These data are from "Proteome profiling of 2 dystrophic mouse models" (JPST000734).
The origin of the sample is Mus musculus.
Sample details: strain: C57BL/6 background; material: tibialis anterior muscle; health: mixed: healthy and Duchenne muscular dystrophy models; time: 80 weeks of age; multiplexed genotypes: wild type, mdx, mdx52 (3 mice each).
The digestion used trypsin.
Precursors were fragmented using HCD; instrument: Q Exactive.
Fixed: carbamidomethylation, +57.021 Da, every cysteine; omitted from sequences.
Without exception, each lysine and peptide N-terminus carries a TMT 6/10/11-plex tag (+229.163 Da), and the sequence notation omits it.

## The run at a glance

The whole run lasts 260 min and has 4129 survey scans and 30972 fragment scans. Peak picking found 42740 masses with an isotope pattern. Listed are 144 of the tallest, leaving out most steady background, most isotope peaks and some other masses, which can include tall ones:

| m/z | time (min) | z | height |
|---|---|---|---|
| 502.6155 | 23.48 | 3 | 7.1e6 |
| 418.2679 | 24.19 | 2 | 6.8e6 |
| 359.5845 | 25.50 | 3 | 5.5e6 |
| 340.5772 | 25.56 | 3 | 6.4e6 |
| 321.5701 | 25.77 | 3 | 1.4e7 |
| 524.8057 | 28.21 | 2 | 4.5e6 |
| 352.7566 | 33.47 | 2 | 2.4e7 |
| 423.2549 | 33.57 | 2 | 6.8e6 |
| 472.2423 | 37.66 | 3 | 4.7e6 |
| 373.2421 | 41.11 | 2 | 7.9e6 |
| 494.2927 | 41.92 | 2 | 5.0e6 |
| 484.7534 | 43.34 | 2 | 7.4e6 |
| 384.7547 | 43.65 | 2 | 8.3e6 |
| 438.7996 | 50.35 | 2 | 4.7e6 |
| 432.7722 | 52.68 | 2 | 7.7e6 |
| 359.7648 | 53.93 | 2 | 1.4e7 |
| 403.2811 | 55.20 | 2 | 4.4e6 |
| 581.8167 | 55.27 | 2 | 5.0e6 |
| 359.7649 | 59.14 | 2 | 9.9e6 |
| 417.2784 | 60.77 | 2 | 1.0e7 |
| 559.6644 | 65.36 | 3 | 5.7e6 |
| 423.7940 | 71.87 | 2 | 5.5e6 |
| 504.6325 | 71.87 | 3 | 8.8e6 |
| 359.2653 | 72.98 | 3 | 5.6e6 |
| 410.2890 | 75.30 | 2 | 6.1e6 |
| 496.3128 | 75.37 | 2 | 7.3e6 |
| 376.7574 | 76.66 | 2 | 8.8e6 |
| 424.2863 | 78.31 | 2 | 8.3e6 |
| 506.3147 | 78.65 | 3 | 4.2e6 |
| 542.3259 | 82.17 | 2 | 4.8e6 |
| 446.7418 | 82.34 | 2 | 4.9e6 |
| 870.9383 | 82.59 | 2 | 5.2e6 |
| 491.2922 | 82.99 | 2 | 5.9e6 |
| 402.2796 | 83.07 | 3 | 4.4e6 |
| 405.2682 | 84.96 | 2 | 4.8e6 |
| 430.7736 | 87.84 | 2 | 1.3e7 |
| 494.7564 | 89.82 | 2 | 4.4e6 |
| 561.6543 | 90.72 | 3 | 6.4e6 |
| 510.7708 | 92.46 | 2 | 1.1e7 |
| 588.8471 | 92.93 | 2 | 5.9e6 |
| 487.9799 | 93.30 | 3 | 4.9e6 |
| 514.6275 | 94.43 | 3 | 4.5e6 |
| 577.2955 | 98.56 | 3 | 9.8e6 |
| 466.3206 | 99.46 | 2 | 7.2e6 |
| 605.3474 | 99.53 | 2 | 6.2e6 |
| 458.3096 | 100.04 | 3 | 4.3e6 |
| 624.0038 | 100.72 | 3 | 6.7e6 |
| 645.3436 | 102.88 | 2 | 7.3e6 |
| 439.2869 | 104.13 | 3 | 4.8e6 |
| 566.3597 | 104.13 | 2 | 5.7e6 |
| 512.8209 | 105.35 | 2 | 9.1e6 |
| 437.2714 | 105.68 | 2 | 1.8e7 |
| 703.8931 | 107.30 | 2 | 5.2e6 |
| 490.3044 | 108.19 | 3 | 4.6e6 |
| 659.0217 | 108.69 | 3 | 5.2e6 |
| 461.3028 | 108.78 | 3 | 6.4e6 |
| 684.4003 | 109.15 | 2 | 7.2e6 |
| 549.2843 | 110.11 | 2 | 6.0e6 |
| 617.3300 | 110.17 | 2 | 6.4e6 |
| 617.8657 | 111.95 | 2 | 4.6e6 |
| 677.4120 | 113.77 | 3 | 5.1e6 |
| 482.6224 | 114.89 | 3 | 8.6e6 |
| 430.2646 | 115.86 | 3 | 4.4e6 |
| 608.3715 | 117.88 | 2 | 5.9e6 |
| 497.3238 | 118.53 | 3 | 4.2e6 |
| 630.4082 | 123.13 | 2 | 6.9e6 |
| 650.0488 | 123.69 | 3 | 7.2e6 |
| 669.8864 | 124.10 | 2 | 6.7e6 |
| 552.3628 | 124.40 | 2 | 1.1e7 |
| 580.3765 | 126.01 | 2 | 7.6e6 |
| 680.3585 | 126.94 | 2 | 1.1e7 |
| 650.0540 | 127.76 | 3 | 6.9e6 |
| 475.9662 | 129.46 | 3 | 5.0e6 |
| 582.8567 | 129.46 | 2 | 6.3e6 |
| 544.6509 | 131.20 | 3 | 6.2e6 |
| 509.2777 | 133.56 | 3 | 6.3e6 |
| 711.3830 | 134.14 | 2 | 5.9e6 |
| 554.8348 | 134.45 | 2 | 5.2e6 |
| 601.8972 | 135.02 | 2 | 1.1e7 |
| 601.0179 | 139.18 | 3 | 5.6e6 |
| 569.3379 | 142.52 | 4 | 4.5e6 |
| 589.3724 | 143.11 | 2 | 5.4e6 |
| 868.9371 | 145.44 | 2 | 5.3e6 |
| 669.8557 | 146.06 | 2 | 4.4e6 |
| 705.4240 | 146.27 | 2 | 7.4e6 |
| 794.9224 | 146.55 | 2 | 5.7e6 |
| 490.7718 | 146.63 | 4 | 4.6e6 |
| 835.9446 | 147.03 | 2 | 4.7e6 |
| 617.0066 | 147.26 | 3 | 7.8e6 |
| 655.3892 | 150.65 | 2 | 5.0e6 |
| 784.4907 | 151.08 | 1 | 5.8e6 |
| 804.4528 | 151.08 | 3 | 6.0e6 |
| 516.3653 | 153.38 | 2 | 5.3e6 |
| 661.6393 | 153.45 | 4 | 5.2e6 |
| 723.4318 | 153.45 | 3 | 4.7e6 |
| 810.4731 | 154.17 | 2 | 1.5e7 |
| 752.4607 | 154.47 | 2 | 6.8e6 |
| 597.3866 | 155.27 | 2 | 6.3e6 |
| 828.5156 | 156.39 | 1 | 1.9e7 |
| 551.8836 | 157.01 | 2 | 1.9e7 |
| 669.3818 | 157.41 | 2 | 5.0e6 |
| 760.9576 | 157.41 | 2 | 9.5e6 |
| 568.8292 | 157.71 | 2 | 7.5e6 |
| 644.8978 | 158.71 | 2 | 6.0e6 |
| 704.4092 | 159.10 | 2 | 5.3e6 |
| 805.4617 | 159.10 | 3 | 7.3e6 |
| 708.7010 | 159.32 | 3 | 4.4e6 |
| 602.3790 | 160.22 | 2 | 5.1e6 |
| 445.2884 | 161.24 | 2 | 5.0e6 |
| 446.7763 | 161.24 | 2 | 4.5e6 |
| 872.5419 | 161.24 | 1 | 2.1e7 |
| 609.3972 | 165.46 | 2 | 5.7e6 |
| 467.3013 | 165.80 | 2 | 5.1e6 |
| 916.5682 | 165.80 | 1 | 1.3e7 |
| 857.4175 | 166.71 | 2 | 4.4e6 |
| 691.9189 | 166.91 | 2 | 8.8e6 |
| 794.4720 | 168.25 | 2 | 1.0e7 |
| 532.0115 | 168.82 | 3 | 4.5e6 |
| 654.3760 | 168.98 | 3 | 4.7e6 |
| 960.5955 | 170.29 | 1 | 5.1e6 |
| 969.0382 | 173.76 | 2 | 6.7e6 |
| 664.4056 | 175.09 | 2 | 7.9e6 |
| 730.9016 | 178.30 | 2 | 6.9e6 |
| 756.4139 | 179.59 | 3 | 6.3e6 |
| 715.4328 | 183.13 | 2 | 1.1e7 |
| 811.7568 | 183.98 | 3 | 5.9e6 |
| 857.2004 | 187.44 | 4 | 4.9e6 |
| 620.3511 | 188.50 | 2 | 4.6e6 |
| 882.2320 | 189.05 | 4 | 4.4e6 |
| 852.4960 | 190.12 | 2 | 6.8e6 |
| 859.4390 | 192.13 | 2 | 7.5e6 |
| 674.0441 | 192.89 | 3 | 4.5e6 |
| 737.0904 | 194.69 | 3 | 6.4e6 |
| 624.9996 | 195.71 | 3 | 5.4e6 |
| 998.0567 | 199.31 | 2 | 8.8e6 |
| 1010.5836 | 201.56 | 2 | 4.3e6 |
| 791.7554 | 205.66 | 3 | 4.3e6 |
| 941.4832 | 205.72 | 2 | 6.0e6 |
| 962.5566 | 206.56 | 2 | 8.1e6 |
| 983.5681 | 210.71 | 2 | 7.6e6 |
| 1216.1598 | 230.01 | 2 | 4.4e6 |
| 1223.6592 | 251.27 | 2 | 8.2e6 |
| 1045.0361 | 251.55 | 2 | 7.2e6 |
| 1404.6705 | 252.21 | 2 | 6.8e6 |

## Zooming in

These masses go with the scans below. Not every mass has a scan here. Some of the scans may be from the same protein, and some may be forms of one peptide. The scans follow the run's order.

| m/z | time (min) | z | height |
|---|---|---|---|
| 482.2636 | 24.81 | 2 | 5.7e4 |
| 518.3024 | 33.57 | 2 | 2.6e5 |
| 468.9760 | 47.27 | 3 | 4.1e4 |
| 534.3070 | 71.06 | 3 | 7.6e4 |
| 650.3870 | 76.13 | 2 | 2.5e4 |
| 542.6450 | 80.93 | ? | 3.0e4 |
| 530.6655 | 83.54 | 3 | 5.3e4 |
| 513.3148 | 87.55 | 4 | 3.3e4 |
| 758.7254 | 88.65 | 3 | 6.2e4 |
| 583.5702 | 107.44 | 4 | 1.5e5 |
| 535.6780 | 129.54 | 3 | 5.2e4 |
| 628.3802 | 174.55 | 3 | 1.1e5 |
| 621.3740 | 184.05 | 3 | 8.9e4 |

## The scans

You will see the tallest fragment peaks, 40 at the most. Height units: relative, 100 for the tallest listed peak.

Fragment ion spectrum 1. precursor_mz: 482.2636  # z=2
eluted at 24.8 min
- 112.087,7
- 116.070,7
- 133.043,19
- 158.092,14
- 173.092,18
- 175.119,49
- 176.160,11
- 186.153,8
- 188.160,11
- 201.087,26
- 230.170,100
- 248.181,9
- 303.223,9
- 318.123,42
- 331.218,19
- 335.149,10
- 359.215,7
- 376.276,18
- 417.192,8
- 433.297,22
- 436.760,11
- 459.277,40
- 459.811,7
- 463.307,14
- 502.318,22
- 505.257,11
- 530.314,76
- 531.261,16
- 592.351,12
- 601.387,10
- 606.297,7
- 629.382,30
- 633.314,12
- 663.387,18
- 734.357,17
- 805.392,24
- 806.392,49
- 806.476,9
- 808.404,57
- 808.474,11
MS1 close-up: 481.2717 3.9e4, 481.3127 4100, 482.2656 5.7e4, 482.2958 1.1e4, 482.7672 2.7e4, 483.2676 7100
Peak assignments:
m/z 175.119: y1
m/z 335.149: y2
m/z 505.257: y4
m/z 459.277: b3
m/z 530.314: b4
m/z 629.382: b5
m/z 158.092: y1-NH3
m/z 318.123: y2-NH3
m/z 417.192: y3-NH3
m/z 502.318: a4
m/z 601.387: a5
m/z 112.087: imm(R-NH3)
m/z 133.043: imm(C(cam))
m/z 230.170: cleaved tag
Peptide call: AASAVCR
ID confidence: 0.90
Other possibilities: none
From: Cytochrome b-c1 complex subunit 1, mitochondrial (Uqcrc1, Q9CZ13)

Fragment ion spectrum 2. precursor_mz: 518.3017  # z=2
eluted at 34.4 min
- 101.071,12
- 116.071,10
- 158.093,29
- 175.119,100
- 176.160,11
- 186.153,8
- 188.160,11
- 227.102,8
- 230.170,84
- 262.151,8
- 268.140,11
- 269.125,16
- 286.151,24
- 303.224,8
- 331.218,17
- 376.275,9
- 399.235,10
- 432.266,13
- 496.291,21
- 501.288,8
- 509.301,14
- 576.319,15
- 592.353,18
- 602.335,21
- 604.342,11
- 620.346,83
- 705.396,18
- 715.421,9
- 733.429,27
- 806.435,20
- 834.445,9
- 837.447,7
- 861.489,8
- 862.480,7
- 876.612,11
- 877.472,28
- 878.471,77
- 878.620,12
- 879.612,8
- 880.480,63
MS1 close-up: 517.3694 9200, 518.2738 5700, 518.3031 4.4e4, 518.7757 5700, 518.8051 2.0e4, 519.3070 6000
Peak assignments:
m/z 175.119: y1
m/z 604.342: y5
m/z 705.396: y6
m/z 331.218: b1
m/z 432.266: b2
m/z 620.346: b4
m/z 733.429: b5
m/z 861.489: b6
m/z 158.093: y1-NH3
m/z 286.151: y2-NH3
m/z 399.235: y3-NH3
m/z 501.288: b3-H2O
m/z 602.335: b4-H2O
m/z 715.421: b5-H2O
m/z 303.224: a1
m/z 592.353: a4
m/z 509.301: precursor-H2O 2+
m/z 101.071: imm(Q)
m/z 230.170: cleaved tag
m/z 862.480: b6 M+1
Peptide call: TTSTLQR
ID confidence: 0.99
Other possibilities: none
From: Myomesin-1 (Myom1, Q62234)

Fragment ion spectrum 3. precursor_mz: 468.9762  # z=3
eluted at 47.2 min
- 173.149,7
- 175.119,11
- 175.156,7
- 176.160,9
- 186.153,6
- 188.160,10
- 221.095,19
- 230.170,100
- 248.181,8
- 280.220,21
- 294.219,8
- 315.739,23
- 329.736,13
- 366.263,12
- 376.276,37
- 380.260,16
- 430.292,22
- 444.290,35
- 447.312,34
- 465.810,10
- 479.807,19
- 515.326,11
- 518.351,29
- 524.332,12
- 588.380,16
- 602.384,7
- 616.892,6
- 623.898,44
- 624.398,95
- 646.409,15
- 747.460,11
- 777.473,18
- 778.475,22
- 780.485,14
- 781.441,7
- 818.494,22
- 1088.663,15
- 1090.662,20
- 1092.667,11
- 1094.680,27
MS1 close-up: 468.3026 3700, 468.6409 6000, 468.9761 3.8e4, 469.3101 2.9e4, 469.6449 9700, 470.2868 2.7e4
Peak assignments:
m/z 376.276: y1
m/z 447.312: y2
m/z 518.351: y3
m/z 646.409: y4
m/z 747.460: y5
m/z 818.494: y6
m/z 294.219: b1 2+
m/z 329.736: b2 2+
m/z 380.260: b3 2+
m/z 444.290: b4 2+
m/z 479.807: b5 2+
m/z 515.326: b6 2+
m/z 230.170: cleaved tag
Peptide call: KATQAAK
ID confidence: 0.99
Other possibilities: none
From: Nebulin (Neb, A0A571BF58)

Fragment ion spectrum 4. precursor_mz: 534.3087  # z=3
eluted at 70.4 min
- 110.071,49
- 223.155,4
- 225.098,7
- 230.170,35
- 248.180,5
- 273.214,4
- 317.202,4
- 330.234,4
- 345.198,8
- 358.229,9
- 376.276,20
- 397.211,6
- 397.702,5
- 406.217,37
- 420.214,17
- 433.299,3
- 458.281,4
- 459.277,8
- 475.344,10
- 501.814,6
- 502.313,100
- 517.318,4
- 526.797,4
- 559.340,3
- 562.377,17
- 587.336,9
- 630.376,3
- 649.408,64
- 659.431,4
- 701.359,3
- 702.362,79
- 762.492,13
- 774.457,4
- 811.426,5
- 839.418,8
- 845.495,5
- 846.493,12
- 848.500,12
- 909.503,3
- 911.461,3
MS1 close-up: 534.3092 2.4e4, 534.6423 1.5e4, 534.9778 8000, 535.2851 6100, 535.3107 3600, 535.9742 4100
Peak assignments:
m/z 376.276: y1
m/z 475.344: y2
m/z 562.377: y3
m/z 649.408: y4
m/z 762.492: y5
m/z 358.229: b1
m/z 459.277: b2
m/z 587.336: b3
m/z 702.362: b4
m/z 839.418: b5
m/z 420.214: b5 2+
m/z 330.234: a1
m/z 559.340: a3
m/z 811.426: a5
m/z 110.071: imm(H)
m/z 230.170: cleaved tag
Peptide call: QTQDHISSVK
ID confidence: 0.99
Other possibilities: none
From: Nebulin (Neb, A0A571BF58)

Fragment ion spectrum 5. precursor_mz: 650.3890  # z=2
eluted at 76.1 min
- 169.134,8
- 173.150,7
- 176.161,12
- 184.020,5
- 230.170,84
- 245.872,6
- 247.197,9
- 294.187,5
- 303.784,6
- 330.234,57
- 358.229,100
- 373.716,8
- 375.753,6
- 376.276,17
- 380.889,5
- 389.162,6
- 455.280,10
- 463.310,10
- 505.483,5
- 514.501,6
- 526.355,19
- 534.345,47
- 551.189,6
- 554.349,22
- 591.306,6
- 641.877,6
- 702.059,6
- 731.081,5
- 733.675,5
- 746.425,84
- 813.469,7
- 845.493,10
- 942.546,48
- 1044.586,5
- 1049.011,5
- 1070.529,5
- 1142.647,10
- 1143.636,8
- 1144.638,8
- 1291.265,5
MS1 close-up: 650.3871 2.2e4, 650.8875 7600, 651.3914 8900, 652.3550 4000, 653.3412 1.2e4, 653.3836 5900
Peak assignments:
m/z 376.276: y1
m/z 463.310: y2
m/z 534.345: y3
m/z 746.425: y5
m/z 373.716: y5 2+
m/z 845.493: y6
m/z 942.546: y7
m/z 358.229: b1
m/z 455.280: b2
m/z 554.349: b3
m/z 330.234: a1
m/z 526.355: a3
m/z 641.877: precursor-NH3 2+
m/z 230.170: cleaved tag
Peptide call: QPVPDASK
ID confidence: 0.99
Other possibilities: none
From: Isoform 2 of PDZ and LIM domain protein 7 (Pdlim7, Q3TJD7-2) (or a close relative)

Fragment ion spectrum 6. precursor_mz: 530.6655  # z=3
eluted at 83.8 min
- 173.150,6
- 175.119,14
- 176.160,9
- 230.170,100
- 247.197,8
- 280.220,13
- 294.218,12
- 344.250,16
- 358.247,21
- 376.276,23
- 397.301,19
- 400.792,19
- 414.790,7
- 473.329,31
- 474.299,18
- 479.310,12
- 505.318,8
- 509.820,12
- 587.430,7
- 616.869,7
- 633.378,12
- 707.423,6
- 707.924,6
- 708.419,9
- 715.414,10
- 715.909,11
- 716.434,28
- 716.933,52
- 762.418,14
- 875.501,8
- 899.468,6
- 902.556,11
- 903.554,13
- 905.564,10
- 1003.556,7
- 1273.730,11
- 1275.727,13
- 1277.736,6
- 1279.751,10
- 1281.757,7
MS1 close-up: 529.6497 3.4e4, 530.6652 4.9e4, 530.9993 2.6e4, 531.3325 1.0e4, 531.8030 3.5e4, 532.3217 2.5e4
Peak assignments:
m/z 376.276: y1
m/z 505.318: y2
m/z 633.378: y3
m/z 762.418: y4
m/z 875.501: y5
m/z 1003.556: y6
m/z 587.430: b1
m/z 294.218: b1 2+
m/z 358.247: b2 2+
m/z 414.790: b3 2+
m/z 479.310: b4 2+
m/z 230.170: cleaved tag
Peptide call: KQIEQEK
ID confidence: 0.99
Other possibilities: none
From: Myosin-1 (Myh1, Q5SX40)

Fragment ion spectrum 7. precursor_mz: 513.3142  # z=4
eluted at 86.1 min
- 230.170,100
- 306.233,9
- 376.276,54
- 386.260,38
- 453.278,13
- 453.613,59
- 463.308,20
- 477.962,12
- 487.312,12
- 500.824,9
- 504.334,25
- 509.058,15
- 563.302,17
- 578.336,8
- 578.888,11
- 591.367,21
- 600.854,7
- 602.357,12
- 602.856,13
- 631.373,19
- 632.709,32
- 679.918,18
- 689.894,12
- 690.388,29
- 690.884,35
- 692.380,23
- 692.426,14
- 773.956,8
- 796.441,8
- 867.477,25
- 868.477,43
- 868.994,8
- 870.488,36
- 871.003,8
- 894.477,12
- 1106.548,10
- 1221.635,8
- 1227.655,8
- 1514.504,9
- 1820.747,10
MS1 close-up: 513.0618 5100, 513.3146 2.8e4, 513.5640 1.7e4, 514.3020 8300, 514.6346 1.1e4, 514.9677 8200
Peak assignments:
m/z 376.276: y1
m/z 504.334: y2
m/z 591.367: y3
m/z 894.477: y6
m/z 1106.548: y8
m/z 578.888: b4 2+
m/z 386.260: b4 3+
m/z 679.918: b6 2+
m/z 453.613: b6 3+
m/z 773.956: b8 2+
m/z 509.058: precursor-NH3 4+
m/z 230.170: cleaved tag
Peptide call: KKPDSDTSQK
ID confidence: 0.99
Other possibilities: none
From: Junctin (junctin, Q9EQ68)

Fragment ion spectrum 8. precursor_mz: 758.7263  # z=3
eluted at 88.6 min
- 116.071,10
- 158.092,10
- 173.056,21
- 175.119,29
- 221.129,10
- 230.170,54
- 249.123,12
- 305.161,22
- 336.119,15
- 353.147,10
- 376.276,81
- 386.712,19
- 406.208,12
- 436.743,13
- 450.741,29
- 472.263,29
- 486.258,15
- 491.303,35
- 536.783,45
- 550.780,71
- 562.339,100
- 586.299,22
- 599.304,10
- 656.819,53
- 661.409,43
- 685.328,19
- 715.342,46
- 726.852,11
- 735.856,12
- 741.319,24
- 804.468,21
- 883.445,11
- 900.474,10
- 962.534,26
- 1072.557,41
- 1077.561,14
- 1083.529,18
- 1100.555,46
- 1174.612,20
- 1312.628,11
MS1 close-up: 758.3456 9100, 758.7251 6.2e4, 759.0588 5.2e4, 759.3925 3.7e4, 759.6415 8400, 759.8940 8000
Peak assignments: no ion series assigned
Peptide call: unknown

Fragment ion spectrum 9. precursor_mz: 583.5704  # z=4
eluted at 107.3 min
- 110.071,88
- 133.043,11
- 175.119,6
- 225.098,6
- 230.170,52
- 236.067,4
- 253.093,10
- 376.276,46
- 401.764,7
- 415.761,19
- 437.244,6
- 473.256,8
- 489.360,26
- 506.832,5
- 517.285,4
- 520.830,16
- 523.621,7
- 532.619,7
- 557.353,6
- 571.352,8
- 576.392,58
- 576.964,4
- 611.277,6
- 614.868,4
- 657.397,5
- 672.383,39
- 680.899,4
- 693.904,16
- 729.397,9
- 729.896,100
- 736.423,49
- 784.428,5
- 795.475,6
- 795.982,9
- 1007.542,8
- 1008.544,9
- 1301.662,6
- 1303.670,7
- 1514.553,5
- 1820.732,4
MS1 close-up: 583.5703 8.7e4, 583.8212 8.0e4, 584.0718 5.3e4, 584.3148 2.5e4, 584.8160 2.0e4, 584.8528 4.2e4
Peak assignments:
m/z 376.276: y1
m/z 489.360: y2
m/z 576.392: y3
m/z 736.423: y4
m/z 437.244: y5 2+
m/z 473.256: b2
m/z 415.761: b3 2+
m/z 520.830: b5 2+
m/z 571.352: b6 2+
m/z 614.868: b7 2+
m/z 672.383: b8 2+
m/z 729.896: b9 2+
m/z 532.619: b10 3+
m/z 225.098: int(DH-CO)
m/z 253.093: int(DH)
m/z 110.071: imm(H)
m/z 133.043: imm(C(cam))
m/z 230.170: cleaved tag
Peptide call: NEKPLTSDDHCSLK
ID confidence: 0.99
Other possibilities: none
From: Myomesin-1 (Myom1, Q62234)

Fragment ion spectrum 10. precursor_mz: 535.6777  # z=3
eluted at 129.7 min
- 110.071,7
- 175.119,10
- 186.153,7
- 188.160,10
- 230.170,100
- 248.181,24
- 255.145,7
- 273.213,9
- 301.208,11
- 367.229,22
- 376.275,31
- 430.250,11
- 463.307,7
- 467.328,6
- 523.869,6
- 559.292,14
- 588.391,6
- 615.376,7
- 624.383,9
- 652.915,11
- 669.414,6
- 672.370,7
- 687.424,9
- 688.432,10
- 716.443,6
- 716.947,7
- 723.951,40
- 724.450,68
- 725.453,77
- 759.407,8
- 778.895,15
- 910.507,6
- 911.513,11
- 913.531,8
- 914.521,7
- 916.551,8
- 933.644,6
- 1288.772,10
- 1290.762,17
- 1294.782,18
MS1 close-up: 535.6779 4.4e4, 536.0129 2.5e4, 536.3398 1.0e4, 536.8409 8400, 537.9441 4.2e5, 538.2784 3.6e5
Peak assignments:
m/z 376.275: y1
m/z 933.644: y4
m/z 467.328: y4 2+
m/z 523.869: y5 2+
m/z 588.391: y6 2+
m/z 652.915: y7 2+
m/z 301.208: b1
m/z 430.250: b2
m/z 559.292: b3
m/z 672.370: b4
m/z 759.407: b5
m/z 615.376: b7 2+
m/z 273.213: a1
m/z 230.170: cleaved tag
Peptide call: AEELSLKK
ID confidence: 0.99
Other possibilities: none
From: Myomesin-1 (Myom1, Q62234)

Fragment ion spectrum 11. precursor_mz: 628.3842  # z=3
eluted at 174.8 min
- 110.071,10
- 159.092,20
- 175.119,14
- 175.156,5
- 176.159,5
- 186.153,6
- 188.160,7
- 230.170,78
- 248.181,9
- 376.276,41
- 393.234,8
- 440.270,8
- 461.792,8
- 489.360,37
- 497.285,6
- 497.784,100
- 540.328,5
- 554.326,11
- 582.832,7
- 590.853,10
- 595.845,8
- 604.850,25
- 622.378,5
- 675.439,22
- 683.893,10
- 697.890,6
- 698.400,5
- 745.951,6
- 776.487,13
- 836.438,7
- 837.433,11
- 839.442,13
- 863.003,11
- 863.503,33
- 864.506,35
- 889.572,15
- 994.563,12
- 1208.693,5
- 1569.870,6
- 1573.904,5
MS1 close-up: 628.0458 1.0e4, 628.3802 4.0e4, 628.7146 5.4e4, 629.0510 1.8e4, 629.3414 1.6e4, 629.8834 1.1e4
Peak assignments:
m/z 376.276: y1
m/z 489.360: y2
m/z 675.439: y3
m/z 776.487: y4
m/z 889.572: y5
m/z 745.951: y8 2+
m/z 393.234: b1
m/z 440.270: b3 2+
m/z 994.563: b4
m/z 497.784: b4 2+
m/z 554.326: b5 2+
m/z 1208.693: b6
m/z 604.850: b6 2+
m/z 697.890: b7 2+
m/z 595.845: b6-H2O 2+
m/z 622.378: precursor-H2O 3+
m/z 159.092: imm(W)
m/z 230.170: cleaved tag
m/z 698.400: b7 2+ M+1
Peptide call: YKEDLTWLK
ID confidence: 0.90
Other possibilities: none
From: Nebulin (Neb, A0A571BF58)

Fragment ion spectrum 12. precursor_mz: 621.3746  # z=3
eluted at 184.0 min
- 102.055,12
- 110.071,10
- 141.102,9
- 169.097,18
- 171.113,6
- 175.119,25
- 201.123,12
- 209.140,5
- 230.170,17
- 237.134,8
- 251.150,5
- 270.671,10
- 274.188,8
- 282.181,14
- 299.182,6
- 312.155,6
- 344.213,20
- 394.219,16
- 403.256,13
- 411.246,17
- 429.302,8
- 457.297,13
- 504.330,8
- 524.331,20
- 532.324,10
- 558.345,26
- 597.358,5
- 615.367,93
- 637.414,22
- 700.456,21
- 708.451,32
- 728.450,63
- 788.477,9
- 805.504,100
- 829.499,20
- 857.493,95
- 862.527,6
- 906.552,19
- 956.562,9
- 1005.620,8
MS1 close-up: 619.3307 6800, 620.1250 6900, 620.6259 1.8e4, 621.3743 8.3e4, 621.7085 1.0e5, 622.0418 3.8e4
Peak assignments:
m/z 175.119: y1
m/z 274.188: y2
m/z 411.246: y3
m/z 524.331: y4
m/z 637.414: y5
m/z 708.451: y6
m/z 805.504: y7
m/z 403.256: y7 2+
m/z 906.552: y8
m/z 1005.620: y9
m/z 344.213: b1
m/z 457.297: b2
m/z 558.345: b3
m/z 615.367: b4
m/z 728.450: b5
m/z 857.493: b6
m/z 956.562: b7
m/z 394.219: y3-NH3
m/z 788.477: y7-NH3
m/z 597.358: b4-H2O
m/z 429.302: a2
m/z 700.456: a5
m/z 829.499: a6
m/z 141.102: int(PA-CO)
m/z 169.097: int(PA)
m/z 171.113: int(GL)
m/z 201.123: int(VT)
m/z 209.140: int(HV-CO)
m/z 237.134: int(HV)
m/z 251.150: int(LH)
m/z 282.181: int(PAL)
m/z 532.324: int(PALLH)
m/z 102.055: imm(E)
m/z 110.071: imm(H)
m/z 230.170: cleaved tag
Peptide call: NLTGLEVTPALLHVR
ID confidence: 0.99
Other possibilities: none
From: Nebulin (Neb, A0A571BF58)

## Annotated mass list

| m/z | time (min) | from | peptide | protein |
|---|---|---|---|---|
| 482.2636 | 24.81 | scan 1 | AASAVCR | Uqcrc1 |
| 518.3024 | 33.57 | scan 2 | TTSTLQR | Myom1 |
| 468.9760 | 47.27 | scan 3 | KATQAAK | Neb |
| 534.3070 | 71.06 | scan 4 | QTQDHISSVK | Neb |
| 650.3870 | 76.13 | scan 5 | QPVPDASK | Pdlim7 (or a close relative) |
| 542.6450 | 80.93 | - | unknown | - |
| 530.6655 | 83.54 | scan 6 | KQIEQEK | Myh1 |
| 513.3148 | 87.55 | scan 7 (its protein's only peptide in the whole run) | KKPDSDTSQK | junctin (rests on one peptide) |
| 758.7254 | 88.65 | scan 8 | unknown | - |
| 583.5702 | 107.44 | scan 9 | NEKPLTSDDHCSLK | Myom1 |
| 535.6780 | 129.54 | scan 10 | AEELSLKK | Myom1 |
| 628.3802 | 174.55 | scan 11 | YKEDLTWLK | Neb |
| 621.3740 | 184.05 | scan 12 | NLTGLEVTPALLHVR | Neb |

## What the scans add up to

- Scans 2, 9 and 10: 3 peptides of Myomesin-1 (Myom1, Q62234). These scans cover residues 207-213, 230-237 and 1591-1604 of its 1667 residues.
- Scans 3, 4, 11 and 12: 4 peptides of Nebulin (Neb, A0A571BF58). These scans cover residues 6060-6068, 6506-6512, 6708-6722 and 6934-6943 of its 7523 residues.